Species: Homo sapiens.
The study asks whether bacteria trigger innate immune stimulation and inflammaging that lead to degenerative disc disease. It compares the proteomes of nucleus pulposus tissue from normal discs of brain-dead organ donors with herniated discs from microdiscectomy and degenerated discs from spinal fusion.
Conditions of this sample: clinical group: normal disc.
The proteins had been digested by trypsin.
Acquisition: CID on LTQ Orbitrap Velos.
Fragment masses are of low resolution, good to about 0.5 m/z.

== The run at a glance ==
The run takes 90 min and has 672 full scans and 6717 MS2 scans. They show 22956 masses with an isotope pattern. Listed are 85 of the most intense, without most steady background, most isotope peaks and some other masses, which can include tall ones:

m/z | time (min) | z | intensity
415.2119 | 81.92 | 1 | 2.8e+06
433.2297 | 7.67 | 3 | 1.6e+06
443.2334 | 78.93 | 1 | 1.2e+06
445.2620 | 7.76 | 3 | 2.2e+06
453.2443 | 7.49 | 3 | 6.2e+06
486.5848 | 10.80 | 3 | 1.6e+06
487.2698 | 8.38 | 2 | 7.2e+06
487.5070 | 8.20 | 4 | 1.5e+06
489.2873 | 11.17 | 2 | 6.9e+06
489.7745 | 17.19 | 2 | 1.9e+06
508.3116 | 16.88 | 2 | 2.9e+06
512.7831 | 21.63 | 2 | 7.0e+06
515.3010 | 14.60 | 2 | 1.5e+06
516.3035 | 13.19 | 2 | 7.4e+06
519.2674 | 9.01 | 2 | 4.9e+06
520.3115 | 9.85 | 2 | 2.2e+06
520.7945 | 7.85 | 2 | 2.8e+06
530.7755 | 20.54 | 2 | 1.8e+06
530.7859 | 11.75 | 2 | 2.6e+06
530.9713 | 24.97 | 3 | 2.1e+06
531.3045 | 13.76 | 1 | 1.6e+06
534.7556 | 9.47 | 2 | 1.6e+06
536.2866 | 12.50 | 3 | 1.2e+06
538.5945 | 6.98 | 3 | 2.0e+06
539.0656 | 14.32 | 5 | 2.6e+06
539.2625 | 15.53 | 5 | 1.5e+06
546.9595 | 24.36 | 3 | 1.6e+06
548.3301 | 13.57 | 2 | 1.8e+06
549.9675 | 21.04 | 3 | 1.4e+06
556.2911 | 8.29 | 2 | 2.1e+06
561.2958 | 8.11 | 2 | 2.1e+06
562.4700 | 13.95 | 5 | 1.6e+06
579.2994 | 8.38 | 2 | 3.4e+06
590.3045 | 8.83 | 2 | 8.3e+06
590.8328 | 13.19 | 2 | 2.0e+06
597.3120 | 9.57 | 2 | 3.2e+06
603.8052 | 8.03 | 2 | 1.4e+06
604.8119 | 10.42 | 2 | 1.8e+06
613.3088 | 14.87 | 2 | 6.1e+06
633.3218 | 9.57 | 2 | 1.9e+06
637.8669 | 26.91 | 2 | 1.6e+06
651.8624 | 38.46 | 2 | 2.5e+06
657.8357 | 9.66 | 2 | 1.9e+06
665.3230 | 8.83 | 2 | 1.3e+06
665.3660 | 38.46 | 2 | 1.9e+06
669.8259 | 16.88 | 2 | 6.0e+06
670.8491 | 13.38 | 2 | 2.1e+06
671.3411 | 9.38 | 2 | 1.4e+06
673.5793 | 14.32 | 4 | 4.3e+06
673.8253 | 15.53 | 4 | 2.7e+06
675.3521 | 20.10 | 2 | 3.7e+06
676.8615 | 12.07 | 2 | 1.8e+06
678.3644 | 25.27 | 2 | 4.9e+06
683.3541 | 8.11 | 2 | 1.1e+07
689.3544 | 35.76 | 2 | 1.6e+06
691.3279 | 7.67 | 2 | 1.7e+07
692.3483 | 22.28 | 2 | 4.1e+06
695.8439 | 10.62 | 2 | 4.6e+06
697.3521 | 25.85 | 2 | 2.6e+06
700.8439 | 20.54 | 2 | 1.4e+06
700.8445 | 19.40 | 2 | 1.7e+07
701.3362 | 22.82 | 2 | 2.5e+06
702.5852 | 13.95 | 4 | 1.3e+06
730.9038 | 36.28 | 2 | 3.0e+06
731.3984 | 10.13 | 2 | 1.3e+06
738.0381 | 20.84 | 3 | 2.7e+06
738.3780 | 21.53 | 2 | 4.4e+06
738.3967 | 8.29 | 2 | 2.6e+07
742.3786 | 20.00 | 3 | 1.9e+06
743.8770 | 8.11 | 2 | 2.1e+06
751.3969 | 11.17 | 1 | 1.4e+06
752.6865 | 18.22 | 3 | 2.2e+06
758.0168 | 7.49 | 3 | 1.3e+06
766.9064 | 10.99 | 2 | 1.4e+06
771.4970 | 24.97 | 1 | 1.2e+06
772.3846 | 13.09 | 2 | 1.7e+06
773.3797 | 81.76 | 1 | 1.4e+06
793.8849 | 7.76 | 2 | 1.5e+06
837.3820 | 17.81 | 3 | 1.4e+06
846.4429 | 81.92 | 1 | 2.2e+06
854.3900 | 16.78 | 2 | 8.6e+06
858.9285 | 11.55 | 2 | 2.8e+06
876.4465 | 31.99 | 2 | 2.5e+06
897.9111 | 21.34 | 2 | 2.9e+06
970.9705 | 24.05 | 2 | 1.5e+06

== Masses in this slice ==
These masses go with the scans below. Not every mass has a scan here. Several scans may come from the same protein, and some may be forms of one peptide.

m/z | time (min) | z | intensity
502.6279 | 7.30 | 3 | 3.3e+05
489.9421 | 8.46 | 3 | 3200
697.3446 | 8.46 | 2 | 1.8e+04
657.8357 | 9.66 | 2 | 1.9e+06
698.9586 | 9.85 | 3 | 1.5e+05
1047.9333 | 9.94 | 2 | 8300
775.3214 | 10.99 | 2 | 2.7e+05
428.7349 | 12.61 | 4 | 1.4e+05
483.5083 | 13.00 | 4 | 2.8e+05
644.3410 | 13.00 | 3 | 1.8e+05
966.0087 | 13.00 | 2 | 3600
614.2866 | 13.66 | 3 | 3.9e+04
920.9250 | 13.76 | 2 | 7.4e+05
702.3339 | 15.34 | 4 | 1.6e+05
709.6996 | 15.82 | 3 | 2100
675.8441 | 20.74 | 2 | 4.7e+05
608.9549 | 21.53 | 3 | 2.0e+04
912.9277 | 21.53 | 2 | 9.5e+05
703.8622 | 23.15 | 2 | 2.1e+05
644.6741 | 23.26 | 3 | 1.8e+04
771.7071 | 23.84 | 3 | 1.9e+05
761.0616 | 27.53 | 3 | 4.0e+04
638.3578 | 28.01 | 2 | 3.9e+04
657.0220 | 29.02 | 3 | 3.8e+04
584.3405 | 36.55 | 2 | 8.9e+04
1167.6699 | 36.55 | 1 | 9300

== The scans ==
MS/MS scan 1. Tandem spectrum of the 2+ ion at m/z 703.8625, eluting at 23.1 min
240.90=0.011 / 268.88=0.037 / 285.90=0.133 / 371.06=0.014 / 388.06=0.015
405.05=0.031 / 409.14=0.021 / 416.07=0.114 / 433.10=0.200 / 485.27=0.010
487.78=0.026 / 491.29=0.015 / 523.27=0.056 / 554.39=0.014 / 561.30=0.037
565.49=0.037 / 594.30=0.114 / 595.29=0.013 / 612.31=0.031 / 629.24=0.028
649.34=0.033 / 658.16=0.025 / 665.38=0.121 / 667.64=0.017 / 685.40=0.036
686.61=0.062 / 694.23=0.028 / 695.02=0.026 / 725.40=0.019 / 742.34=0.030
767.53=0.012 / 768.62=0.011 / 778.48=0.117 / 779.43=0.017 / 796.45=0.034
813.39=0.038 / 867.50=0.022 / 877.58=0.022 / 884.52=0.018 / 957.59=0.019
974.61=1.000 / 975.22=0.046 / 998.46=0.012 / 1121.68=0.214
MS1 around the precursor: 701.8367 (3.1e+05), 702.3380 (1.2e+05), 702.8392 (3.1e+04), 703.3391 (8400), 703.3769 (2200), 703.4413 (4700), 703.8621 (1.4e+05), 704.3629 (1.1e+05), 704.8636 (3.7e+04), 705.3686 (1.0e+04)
What it could be: {"[Carbamidomethyl]-NNFPVLAANSFR": "55%", "other": "45%"}
Interpreted peaks: 285.90 -> b2, 405.05 -> a3, 409.14 -> y3, 416.07 -> b3-NH3, 433.10 -> b3, 487.78 -> y9++, 523.27 -> y4, 561.30 -> y10++, 594.30 -> y5, 595.29 -> y5 iso1, 612.31 -> b5-NH3, 629.24 -> b5, 665.38 -> y6, 742.34 -> b6, 778.48 -> y7, 779.43 -> y7 iso1, 796.45 -> b7-NH3, 813.39 -> b7, 867.50 -> b8-NH3, 877.58 -> y8, 974.61 -> y9, 998.46 -> b9, 1121.68 -> y10

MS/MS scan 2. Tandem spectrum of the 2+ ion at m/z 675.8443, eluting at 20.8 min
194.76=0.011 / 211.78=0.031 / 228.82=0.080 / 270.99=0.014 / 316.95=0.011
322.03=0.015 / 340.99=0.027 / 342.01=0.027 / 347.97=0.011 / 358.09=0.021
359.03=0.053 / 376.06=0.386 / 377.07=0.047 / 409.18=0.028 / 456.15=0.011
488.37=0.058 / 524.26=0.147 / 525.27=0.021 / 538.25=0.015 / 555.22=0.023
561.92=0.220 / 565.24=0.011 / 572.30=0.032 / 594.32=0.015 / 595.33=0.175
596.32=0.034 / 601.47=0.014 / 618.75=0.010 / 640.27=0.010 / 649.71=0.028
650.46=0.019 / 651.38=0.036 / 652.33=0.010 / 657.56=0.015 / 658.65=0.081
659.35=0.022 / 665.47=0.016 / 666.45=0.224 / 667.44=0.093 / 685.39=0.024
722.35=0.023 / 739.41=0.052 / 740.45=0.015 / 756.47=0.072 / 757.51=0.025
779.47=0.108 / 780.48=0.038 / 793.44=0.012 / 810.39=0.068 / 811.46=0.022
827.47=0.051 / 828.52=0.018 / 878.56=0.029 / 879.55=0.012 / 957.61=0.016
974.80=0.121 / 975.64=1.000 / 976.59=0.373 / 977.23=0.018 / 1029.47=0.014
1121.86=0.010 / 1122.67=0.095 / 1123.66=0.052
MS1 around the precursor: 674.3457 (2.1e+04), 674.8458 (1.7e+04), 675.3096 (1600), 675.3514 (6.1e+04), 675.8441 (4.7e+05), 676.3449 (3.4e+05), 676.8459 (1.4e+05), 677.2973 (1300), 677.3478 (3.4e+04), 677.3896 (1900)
What it could be: no confident match

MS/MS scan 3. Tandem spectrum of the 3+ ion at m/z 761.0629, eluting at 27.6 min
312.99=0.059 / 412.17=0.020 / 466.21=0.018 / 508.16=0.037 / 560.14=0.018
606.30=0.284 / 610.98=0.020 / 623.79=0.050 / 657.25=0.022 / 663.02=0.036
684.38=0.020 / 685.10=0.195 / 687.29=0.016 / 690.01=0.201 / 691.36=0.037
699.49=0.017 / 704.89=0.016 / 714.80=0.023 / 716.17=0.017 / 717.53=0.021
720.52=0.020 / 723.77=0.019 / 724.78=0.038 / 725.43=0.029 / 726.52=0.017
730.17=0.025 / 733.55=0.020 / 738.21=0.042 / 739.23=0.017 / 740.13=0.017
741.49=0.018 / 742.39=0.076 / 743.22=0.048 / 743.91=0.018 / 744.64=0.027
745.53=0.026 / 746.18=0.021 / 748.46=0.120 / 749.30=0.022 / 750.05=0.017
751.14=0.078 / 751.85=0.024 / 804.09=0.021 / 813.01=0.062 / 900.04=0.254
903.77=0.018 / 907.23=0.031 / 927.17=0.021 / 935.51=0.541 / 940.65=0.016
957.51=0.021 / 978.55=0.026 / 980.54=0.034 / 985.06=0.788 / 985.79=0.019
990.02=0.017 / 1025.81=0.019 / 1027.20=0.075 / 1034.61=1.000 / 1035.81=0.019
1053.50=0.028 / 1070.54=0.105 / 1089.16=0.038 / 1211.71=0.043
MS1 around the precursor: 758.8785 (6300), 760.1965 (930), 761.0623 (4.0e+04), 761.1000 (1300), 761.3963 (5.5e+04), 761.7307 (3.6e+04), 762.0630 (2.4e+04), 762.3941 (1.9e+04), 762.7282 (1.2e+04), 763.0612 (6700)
What it could be: {"NVVVAC[Propionamide]ENGLPVHLDQSIFR": "99%"}
Interpreted peaks: 312.99 -> b3, 508.16 -> y8++, 606.30 -> y10++, 657.25 -> b6, 663.02 -> y11++, 690.01 -> y18+++, 691.36 -> y12++, 748.46 -> y13++, 813.01 -> y14++, 900.04 -> y15++, 935.51 -> y16++, 957.51 -> b9, 980.54 -> b18++, 985.06 -> y17++, 1034.61 -> y18++, 1070.54 -> b10, 1211.71 -> y10

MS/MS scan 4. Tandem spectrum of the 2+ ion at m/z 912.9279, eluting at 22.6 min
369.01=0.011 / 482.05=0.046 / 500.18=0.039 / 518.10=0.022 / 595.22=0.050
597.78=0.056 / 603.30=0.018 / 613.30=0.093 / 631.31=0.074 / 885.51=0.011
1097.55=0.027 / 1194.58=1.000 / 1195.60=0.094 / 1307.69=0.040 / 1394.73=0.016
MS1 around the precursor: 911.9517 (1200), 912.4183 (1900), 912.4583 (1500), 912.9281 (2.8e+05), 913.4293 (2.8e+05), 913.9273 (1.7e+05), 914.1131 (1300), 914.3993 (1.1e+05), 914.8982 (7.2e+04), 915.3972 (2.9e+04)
What it could be: {"ISETSLPPDMYEC[Propionamide]LR": "90%"}
Interpreted peaks: 500.18 -> b5-H2O, 597.78 -> y9++, 613.30 -> b6-H2O, 631.31 -> b6, 885.51 -> y6, 1097.55 -> y8, 1194.58 -> y9, 1195.60 -> y9 iso1, 1307.69 -> y10, 1394.73 -> y11

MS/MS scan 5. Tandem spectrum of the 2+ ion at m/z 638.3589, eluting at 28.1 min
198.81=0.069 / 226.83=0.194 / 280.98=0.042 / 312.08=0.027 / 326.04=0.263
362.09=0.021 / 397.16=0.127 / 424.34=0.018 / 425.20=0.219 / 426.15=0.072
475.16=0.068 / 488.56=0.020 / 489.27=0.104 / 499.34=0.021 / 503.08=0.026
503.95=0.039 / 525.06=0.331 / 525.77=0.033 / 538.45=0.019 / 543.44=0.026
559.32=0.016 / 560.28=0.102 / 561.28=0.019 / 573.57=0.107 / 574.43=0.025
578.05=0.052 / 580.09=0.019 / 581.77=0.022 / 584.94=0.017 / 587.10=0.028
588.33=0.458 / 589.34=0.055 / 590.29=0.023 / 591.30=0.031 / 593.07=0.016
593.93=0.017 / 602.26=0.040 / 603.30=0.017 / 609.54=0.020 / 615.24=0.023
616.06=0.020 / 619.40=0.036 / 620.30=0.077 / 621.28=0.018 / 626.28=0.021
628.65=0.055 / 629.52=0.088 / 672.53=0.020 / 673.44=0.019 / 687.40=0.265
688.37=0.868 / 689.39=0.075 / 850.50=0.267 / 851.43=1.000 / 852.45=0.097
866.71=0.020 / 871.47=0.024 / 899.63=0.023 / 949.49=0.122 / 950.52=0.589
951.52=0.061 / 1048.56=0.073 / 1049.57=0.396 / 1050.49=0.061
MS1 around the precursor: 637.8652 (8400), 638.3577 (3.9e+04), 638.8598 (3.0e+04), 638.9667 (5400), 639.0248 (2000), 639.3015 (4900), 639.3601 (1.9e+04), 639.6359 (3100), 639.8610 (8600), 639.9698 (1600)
What it could be: {"LLVVYPWTQ[Deamidated]R": "90%"}
Interpreted peaks: 326.04 -> b3, 397.16 -> a4, 425.20 -> b4, 426.15 -> b4 iso1, 525.06 -> y8++, 560.28 -> a5, 581.77 -> y9++, 588.33 -> b5, 589.34 -> b5 iso1, 591.30 -> y4, 629.52 -> prec-H2O++, 688.37 -> y5, 689.39 -> y5 iso1, 851.43 -> y6, 852.45 -> y6 iso1, 871.47 -> b7, 950.52 -> y7, 951.52 -> y7 iso1, 1049.57 -> y8, 1050.49 -> y8 iso1

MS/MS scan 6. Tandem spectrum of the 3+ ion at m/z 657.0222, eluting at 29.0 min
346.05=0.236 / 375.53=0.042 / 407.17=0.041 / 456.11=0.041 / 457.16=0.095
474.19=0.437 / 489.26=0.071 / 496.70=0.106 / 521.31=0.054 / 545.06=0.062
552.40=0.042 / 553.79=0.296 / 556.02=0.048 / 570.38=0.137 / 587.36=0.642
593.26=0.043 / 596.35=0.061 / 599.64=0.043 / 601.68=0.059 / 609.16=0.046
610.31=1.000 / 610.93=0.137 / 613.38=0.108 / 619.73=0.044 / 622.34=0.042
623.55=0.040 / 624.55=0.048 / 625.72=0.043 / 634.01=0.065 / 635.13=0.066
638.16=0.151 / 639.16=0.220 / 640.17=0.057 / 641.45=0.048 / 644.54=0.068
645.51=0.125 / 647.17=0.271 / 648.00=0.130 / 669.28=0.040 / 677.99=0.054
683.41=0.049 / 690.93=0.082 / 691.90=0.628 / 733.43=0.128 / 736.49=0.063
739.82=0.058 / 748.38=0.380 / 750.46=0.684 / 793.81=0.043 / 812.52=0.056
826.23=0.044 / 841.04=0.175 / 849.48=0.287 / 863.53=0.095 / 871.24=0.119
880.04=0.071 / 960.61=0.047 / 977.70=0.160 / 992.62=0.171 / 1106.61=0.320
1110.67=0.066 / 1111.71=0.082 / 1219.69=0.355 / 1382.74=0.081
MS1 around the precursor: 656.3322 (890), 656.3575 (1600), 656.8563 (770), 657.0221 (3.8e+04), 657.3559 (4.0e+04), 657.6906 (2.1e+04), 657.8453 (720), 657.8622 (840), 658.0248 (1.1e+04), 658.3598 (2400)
What it could be: {"IPPVNTNLE[Methyl]NLYLQGNR": "90%"}
Interpreted peaks: 407.17 -> b4, 457.16 -> y4-NH3, 474.19 -> y4, 489.26 -> y8++, 496.70 -> b9++, 521.31 -> b5, 553.79 -> b10++, 570.38 -> y5-NH3, 587.36 -> y5, 610.31 -> b11++, 622.34 -> b6, 691.90 -> b12++, 733.43 -> y6-NH3, 736.49 -> b7, 748.38 -> b13++, 750.46 -> y6, 812.52 -> b14++, 841.04 -> b15++, 849.48 -> b8, 863.53 -> y7, 880.04 -> y15++, 992.62 -> b9, 1106.61 -> b10, 1219.69 -> b11, 1382.74 -> b12

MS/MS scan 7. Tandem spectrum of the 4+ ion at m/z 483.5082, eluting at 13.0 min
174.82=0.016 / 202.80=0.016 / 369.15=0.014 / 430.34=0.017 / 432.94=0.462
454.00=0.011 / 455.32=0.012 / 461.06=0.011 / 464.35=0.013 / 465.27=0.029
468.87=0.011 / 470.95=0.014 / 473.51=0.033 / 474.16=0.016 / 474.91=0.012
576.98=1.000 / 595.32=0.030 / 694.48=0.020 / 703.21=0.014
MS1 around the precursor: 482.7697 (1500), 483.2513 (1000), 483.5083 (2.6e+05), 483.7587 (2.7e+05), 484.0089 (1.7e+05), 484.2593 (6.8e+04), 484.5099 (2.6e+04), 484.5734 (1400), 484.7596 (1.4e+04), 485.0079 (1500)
What it could be: {"AMPNLVSLHLQHC[Propionamide]QIR": "55%", "other": "45%"}
Interpreted peaks: 473.51 -> b9-H2O++, 576.98 -> y14+++

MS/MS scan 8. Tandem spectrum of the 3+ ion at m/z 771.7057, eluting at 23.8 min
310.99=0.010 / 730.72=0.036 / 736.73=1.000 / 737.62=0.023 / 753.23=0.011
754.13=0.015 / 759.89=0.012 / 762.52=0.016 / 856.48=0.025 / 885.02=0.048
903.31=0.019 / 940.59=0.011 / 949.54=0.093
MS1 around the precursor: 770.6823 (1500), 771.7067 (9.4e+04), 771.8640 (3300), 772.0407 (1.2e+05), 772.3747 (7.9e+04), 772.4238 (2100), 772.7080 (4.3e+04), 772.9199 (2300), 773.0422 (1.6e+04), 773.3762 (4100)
What it could be: {"FYEGPELVADSNVVLDTTMRG": "25%", "other": "75%"}
Interpreted peaks: no assignments

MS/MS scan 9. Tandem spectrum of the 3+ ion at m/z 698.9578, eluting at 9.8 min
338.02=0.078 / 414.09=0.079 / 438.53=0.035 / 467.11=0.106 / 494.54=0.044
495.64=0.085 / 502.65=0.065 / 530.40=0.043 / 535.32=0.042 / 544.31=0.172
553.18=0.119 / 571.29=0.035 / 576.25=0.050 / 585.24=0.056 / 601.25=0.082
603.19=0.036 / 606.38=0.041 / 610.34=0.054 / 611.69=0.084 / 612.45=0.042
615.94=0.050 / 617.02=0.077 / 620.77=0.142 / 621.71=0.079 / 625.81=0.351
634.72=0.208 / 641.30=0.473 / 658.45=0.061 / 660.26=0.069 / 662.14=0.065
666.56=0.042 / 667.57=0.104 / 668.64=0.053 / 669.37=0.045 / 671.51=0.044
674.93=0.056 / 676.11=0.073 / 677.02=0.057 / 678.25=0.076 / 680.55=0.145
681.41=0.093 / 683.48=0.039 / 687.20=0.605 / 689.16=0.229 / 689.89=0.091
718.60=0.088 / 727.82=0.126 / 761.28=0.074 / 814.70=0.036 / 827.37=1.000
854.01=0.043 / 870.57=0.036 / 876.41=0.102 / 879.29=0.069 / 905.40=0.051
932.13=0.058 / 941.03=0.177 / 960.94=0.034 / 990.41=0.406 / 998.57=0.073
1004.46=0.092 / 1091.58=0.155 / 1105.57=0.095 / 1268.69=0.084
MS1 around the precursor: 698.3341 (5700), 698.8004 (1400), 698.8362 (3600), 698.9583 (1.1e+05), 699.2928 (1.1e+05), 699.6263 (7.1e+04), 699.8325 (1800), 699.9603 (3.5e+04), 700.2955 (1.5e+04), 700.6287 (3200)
What it could be: {"VDC[Propionamide]RN[Deamidated]TDQTYWC[Propionamide]EYR": "85%", "other": "15%"}
Interpreted peaks: 467.11 -> y3, 495.64 -> y6++, 544.31 -> b9-H2O++, 553.18 -> b9++, 601.25 -> y8-H2O++, 610.34 -> y8++, 625.81 -> b10-H2O++, 634.72 -> b10++, 641.30 -> y4, 660.26 -> b5, 718.60 -> y10++, 727.82 -> b11++, 761.28 -> b6, 827.37 -> y5, 854.01 -> y12++, 876.41 -> b7, 941.03 -> y13++, 960.94 -> b14++, 990.41 -> y6, 998.57 -> y14++, 1004.46 -> b8, 1091.58 -> y7, 1105.57 -> b9, 1268.69 -> b10

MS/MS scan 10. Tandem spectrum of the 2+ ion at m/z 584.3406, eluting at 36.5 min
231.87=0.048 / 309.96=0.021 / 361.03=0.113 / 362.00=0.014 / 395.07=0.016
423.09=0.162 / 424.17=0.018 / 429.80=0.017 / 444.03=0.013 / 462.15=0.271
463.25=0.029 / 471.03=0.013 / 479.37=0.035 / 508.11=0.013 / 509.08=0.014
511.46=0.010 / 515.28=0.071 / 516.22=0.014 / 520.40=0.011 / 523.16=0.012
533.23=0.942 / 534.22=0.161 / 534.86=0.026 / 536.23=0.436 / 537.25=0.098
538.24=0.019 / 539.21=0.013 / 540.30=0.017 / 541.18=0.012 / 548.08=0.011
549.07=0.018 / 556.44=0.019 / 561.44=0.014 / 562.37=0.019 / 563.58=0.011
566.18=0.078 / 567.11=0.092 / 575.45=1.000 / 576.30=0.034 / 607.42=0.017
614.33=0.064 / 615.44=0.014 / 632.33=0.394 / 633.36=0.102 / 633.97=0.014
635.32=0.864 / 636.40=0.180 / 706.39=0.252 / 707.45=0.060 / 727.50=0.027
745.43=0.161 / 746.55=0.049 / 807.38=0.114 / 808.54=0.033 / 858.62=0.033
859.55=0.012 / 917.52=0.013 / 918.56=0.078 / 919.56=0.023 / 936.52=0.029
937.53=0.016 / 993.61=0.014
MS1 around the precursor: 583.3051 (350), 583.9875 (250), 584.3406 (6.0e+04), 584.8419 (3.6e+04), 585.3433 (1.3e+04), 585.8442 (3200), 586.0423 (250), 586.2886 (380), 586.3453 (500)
What it could be: {"GRPAPKVTWR": "95%"}
Interpreted peaks: 361.03 -> y2, 362.00 -> y2 iso1, 462.15 -> y3, 463.25 -> y3 iso1, 479.37 -> b5, 575.45 -> prec-H2O++, 706.39 -> b7, 707.45 -> b7 iso1, 807.38 -> b8, 808.54 -> b8 iso1, 936.52 -> y8-H2O

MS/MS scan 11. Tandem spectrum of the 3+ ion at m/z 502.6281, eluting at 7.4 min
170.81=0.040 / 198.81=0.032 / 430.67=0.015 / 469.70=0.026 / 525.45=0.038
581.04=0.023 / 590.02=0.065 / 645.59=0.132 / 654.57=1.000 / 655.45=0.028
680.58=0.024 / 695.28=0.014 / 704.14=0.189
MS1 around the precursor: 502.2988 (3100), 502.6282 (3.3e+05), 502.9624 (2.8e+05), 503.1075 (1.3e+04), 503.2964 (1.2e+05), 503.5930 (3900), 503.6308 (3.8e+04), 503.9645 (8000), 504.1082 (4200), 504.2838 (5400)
What it could be: {"VVEELKLSHNPLK": "99%"}
Interpreted peaks: 469.70 -> y12+++, 525.45 -> y9++, 581.04 -> y10-H2O++, 590.02 -> y10++, 645.59 -> y11-H2O++, 654.57 -> y11++, 695.28 -> y6, 704.14 -> y12++

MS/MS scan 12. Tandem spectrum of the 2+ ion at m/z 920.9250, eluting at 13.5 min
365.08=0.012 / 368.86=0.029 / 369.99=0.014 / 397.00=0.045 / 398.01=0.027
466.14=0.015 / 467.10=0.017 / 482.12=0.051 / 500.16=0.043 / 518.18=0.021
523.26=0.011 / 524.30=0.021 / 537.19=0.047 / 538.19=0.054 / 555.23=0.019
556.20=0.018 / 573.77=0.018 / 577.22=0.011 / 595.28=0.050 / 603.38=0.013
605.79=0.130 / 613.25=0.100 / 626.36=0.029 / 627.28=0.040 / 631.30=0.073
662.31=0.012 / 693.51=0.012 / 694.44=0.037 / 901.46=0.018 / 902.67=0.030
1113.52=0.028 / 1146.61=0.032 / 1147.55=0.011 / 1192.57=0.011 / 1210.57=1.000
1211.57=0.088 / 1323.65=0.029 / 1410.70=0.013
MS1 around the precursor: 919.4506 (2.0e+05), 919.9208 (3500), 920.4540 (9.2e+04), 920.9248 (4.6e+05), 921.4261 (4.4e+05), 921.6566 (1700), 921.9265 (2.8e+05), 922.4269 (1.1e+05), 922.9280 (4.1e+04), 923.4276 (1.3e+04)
Relative to scan 4, the neutral mass is about 15.99 Da heavier. Shared peaks include scan 4's b6. Shifted by that mass, divided by the ion's charge: scan 4's y6 to 901.46, y8 to 1113.52, y9 to 1210.57, y9++ to 605.79, y10 to 1323.65.
What it could be: {"ISETSLPPDM[Oxidation]YEC[Propionamide]LR": "90%"}
Interpreted peaks: 518.18 -> b5, 605.79 -> y9++, 613.25 -> b6-H2O, 631.30 -> b6, 901.46 -> y6, 1113.52 -> y8, 1192.57 -> y9-H2O, 1210.57 -> y9, 1211.57 -> y9 iso1, 1323.65 -> y10

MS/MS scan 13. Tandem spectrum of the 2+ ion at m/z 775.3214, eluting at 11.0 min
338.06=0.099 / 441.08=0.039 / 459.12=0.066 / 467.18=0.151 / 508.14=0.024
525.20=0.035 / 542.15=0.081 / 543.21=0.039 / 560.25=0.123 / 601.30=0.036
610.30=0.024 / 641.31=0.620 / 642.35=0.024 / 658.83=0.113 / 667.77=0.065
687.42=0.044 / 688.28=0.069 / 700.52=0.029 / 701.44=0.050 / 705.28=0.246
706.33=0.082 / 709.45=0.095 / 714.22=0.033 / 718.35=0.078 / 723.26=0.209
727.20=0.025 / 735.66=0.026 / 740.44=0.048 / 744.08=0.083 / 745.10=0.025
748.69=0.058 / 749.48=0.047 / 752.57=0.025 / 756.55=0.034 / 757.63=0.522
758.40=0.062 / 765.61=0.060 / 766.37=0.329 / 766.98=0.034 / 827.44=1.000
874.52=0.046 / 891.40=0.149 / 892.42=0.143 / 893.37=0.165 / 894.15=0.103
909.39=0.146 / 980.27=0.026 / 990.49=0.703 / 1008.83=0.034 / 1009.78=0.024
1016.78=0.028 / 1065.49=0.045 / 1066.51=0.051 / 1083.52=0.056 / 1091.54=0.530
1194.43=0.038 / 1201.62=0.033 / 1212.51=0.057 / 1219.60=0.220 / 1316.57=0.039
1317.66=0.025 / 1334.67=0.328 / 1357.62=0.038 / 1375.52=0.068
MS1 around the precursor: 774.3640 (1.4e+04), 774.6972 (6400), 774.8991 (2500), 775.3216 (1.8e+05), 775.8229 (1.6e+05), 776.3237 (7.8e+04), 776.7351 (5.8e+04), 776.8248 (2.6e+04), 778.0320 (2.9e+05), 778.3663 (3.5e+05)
Relative to scan 9, this peptide measures about 545.22 Da lighter. Shared peaks include that scan's y3, y4, y5, y6, y7, y8++ and y10++. Moved by the same mass: scan 9's b8 to 459.12 (b4 here), b9 to 560.25 (b5 here), b10 to 723.26 (b6 here).
What it could be: {"NTDQTYWC[Propionamide]EYR": "99%"}
Interpreted peaks: 338.06 -> y2, 441.08 -> b4-H2O, 459.12 -> b4, 467.18 -> y3, 542.15 -> b5-H2O, 560.25 -> b5, 610.30 -> y8++, 641.31 -> y4, 642.35 -> y4 iso1, 658.83 -> y9-H2O++, 667.77 -> y9++, 705.28 -> b6-H2O, 709.45 -> y10-H2O++, 718.35 -> y10++, 723.26 -> b6, 766.37 -> prec-H2O++, 827.44 -> y5, 891.40 -> b7-H2O, 909.39 -> b7, 990.49 -> y6, 1065.49 -> b8-H2O, 1066.51 -> b8-NH3, 1083.52 -> b8, 1091.54 -> y7, 1194.43 -> b9-H2O, 1201.62 -> y8-H2O, 1212.51 -> b9, 1219.60 -> y8, 1316.57 -> y9-H2O, 1334.67 -> y9, 1357.62 -> b10-H2O, 1375.52 -> b10

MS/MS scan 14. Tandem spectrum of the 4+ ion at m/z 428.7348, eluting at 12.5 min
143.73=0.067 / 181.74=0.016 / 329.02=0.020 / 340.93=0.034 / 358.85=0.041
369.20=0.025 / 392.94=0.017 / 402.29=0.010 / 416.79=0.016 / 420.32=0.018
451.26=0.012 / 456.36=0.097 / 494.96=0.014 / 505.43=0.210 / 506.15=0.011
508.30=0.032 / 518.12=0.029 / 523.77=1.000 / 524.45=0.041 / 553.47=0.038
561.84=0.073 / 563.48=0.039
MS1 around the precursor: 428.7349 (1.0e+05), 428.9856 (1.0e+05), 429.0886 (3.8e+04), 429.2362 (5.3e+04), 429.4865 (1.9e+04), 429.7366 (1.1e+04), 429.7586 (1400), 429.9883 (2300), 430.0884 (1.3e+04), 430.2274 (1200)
What it could be: {"GLRHEVLEGNVGYLR": "60%", "other": "40%"}
Interpreted peaks: 508.30 -> y4, 553.47 -> b10++

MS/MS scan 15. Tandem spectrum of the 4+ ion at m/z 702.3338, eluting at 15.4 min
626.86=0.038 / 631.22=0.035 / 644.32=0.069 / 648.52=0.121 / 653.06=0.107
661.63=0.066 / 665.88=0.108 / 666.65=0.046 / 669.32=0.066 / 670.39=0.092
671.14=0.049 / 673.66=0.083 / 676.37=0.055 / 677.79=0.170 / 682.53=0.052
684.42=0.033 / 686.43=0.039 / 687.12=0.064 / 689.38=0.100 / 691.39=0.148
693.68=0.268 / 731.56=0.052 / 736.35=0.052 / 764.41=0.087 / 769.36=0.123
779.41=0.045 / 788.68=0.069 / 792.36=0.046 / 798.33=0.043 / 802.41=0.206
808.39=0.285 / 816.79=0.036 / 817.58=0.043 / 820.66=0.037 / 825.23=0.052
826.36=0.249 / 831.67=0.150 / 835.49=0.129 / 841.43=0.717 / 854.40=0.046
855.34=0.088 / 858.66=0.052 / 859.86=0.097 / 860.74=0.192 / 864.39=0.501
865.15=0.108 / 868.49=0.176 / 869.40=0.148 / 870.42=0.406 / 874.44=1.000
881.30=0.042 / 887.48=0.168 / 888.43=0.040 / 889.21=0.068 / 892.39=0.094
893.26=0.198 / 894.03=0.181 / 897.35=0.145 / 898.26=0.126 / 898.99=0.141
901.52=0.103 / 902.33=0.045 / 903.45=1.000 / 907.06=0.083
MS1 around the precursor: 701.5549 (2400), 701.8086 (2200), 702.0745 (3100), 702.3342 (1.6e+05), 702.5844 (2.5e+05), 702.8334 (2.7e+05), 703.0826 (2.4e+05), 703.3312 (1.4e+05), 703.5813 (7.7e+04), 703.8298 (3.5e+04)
What it could be: no reliable match

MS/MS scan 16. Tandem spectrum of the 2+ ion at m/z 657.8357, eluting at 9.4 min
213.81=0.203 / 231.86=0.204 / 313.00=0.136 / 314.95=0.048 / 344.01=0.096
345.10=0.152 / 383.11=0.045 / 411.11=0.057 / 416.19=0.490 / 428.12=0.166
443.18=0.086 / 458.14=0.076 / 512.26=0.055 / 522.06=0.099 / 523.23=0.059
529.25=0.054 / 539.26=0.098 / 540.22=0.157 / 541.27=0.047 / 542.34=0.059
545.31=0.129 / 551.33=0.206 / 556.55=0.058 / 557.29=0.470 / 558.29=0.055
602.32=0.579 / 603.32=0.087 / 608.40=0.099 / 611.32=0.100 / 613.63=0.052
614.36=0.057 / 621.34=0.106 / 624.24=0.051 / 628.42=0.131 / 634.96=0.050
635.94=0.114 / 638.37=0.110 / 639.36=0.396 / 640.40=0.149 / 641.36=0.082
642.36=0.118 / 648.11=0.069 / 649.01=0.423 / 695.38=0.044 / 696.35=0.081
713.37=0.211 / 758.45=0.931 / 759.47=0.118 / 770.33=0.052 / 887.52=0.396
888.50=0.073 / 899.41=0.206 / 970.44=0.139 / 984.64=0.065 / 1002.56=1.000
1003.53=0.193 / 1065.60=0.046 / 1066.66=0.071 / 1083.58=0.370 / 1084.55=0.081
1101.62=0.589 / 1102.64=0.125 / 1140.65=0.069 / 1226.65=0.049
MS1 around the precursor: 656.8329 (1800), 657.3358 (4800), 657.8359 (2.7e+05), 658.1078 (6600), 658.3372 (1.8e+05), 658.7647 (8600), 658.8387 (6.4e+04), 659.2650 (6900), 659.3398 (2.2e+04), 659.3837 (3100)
What it could be: {"VNVDEVGGEALGR": "99%"}
Interpreted peaks: 313.00 -> b3, 345.10 -> y3, 411.11 -> b4-NH3, 416.19 -> y4, 428.12 -> b4, 529.25 -> a5, 539.26 -> b5-H2O, 540.22 -> b5-NH3, 541.27 -> b5-NH3 iso1, 545.31 -> y5, 551.33 -> y11++, 557.29 -> b5, 558.29 -> b5 iso1, 602.32 -> y6, 603.32 -> y6 iso1, 608.40 -> y12++, 638.37 -> b6-H2O, 639.36 -> b6-NH3, 640.40 -> b6-NH3 iso1, 642.36 -> y7-NH3, 649.01 -> prec-H2O++, 695.38 -> b7-H2O, 696.35 -> b7-NH3, 713.37 -> b7, 758.45 -> y8, 759.47 -> y8 iso1, 770.33 -> b8, 887.52 -> y9, 888.50 -> y9 iso1, 899.41 -> b9, 970.44 -> b10, 984.64 -> y10-H2O, 1002.56 -> y10, 1003.53 -> y10 iso1, 1065.60 -> b11-H2O, 1066.66 -> b11-NH3, 1083.58 -> b11, 1084.55 -> b11 iso1, 1101.62 -> y11, 1102.64 -> y11 iso1, 1140.65 -> b12

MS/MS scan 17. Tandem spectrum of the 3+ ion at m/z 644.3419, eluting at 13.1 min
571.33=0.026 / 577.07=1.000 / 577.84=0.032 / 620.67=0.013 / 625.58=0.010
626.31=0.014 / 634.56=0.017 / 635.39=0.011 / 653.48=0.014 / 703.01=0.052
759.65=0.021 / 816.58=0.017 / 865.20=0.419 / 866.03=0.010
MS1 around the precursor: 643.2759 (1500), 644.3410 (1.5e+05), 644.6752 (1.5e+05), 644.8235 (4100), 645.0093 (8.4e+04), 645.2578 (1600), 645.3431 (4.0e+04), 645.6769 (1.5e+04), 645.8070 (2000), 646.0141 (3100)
What it could be: {"AMPNLVSLHLQHC[Propionamide]QIR": "90%"}
Interpreted peaks: 577.07 -> y14+++, 703.01 -> y11++, 759.65 -> y12++, 865.20 -> y14++

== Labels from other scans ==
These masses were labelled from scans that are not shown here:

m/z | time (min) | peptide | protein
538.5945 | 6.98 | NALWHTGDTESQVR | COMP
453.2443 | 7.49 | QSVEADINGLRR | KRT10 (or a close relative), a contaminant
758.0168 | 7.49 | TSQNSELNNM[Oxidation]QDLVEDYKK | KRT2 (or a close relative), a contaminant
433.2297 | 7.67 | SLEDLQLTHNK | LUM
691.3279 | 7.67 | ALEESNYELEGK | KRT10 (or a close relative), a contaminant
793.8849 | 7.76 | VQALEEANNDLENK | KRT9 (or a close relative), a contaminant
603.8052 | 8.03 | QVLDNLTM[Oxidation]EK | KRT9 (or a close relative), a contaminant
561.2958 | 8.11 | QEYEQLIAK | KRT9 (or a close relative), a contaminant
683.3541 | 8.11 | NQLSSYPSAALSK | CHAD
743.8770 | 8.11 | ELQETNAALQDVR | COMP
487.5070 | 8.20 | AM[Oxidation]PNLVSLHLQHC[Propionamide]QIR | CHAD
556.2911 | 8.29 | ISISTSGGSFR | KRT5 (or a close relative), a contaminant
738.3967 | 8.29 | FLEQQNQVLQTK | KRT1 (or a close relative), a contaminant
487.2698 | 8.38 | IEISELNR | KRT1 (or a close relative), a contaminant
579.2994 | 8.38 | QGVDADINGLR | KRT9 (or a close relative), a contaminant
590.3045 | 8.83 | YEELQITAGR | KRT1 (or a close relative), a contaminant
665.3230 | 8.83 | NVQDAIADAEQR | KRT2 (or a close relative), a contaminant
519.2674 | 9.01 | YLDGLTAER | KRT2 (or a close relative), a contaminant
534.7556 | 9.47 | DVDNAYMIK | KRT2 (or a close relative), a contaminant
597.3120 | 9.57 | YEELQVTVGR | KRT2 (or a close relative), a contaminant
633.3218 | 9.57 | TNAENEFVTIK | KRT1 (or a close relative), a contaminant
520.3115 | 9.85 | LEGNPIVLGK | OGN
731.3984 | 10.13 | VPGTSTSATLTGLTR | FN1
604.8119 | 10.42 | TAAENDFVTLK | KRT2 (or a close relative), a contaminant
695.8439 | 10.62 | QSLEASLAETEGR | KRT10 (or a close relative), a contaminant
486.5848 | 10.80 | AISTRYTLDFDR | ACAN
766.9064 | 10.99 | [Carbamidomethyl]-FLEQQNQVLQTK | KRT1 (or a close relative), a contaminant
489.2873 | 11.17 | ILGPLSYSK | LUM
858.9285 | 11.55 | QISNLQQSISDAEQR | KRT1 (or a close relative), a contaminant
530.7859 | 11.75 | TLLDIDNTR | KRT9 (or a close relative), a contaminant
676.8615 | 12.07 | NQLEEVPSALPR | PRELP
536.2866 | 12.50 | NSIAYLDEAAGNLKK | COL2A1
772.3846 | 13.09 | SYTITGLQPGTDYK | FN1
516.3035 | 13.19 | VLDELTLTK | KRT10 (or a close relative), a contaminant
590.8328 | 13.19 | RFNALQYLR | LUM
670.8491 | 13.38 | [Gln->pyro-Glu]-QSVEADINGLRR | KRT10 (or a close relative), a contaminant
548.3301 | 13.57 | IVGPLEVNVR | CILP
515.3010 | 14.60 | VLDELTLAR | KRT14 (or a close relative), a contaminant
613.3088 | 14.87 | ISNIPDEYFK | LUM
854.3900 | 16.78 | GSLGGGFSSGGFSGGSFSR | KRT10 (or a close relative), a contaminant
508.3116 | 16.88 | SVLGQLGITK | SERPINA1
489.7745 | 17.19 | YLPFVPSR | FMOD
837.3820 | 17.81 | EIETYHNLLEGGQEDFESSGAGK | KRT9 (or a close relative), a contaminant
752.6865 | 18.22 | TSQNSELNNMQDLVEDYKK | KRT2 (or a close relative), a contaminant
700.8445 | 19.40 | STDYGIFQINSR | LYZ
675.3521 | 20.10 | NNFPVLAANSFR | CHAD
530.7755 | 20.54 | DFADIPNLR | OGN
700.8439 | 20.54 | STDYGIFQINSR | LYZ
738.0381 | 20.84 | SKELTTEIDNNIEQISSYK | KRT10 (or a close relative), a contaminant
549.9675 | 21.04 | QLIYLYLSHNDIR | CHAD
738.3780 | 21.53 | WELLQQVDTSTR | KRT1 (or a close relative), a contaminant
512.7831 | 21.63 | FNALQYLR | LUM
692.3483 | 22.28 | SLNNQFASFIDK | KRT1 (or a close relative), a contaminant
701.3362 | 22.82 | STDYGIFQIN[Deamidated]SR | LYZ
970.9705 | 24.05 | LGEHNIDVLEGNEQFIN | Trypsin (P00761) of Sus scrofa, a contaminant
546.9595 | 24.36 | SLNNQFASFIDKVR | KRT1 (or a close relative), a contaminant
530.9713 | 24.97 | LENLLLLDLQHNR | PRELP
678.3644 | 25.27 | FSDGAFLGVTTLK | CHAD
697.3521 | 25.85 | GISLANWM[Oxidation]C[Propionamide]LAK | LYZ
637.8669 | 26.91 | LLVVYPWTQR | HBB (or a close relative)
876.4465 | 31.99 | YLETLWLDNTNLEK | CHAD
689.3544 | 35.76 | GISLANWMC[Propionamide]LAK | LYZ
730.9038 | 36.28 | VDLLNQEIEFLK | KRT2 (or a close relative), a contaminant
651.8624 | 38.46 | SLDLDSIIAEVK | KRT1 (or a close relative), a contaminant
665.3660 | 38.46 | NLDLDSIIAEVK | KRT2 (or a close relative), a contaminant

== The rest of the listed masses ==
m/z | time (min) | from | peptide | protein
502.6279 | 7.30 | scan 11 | VVEELKLSHNPLK | CHAD
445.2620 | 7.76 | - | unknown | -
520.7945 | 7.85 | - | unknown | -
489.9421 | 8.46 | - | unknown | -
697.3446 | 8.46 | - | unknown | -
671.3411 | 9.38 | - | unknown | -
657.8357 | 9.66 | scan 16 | VNVDEVGGEALGR | HBB (or a close relative)
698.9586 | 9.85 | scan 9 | VDC[Propionamide]RN[Deamidated]TDQTYWC[Propionamide]EYR | FGFBP2
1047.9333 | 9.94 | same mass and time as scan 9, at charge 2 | VDC[Propionamide]RN[Deamidated]TDQTYWC[Propionamide]EYR | FGFBP2
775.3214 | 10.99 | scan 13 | NTDQTYWC[Propionamide]EYR | FGFBP2
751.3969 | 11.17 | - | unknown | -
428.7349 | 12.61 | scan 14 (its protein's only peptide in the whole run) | GLRHEVLEGNVGYLR (uncertain) | RBP3, if the peptide is right (rests on one peptide)
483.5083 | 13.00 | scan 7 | AMPNLVSLHLQHC[Propionamide]QIR (uncertain) | CHAD, if the peptide is right
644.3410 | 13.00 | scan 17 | AMPNLVSLHLQHC[Propionamide]QIR | CHAD
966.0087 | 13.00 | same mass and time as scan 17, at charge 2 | AMPNLVSLHLQHC[Propionamide]QIR | CHAD
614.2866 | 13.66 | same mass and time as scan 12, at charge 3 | ISETSLPPDM[Oxidation]YEC[Propionamide]LR | LUM
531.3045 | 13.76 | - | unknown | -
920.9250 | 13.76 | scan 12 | ISETSLPPDM[Oxidation]YEC[Propionamide]LR | LUM
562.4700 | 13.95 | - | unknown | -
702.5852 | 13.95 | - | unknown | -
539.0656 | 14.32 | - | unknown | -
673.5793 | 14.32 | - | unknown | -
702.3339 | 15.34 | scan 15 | unknown | -
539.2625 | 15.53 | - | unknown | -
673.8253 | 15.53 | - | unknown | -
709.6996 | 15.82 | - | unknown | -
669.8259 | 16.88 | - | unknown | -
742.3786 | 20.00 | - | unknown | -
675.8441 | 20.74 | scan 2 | unknown | -
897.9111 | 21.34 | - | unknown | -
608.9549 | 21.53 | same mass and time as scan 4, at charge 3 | ISETSLPPDMYEC[Propionamide]LR | LUM
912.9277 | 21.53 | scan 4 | ISETSLPPDMYEC[Propionamide]LR | LUM
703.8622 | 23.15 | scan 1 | [Carbamidomethyl]-NNFPVLAANSFR (uncertain) | CHAD, if the peptide is right
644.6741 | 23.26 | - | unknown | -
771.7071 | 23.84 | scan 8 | FYEGPELVADSNVVLDTTMRG (only a guess) | COMP, if the peptide is right
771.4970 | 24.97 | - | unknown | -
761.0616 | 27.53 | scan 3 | NVVVAC[Propionamide]ENGLPVHLDQSIFR | ANG
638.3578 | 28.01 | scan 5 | LLVVYPWTQ[Deamidated]R | HBB (or a close relative)
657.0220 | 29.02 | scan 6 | IPPVNTNLE[Methyl]NLYLQGNR | FMOD
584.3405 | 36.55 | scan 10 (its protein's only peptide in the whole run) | GRPAPKVTWR | TTN (rests on one peptide)
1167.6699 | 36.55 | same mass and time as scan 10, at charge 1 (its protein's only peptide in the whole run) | GRPAPKVTWR | TTN (rests on one peptide)
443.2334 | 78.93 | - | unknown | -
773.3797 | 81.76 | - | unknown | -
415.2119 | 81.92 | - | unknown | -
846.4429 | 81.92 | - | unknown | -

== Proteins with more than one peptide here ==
- Scans 5 and 16: 2 peptides of Hemoglobin subunit beta (HBB, P68871). These scans cover residues 19-41 of its 147 residues. 1 of the peptides could also come from a close relative.
- Scans 9 and 13: 2 peptides of Fibroblast growth factor-binding protein 2 (FGFBP2, Q9BYJ0). These scans cover residues 61-75 of its 223 residues.
- Scans 11 and 17: 2 peptides of Chondroadherin (CHAD, O15335). These scans cover residues 73-88 and 220-232 of its 359 residues. Scans 1 and 7 may belong here too.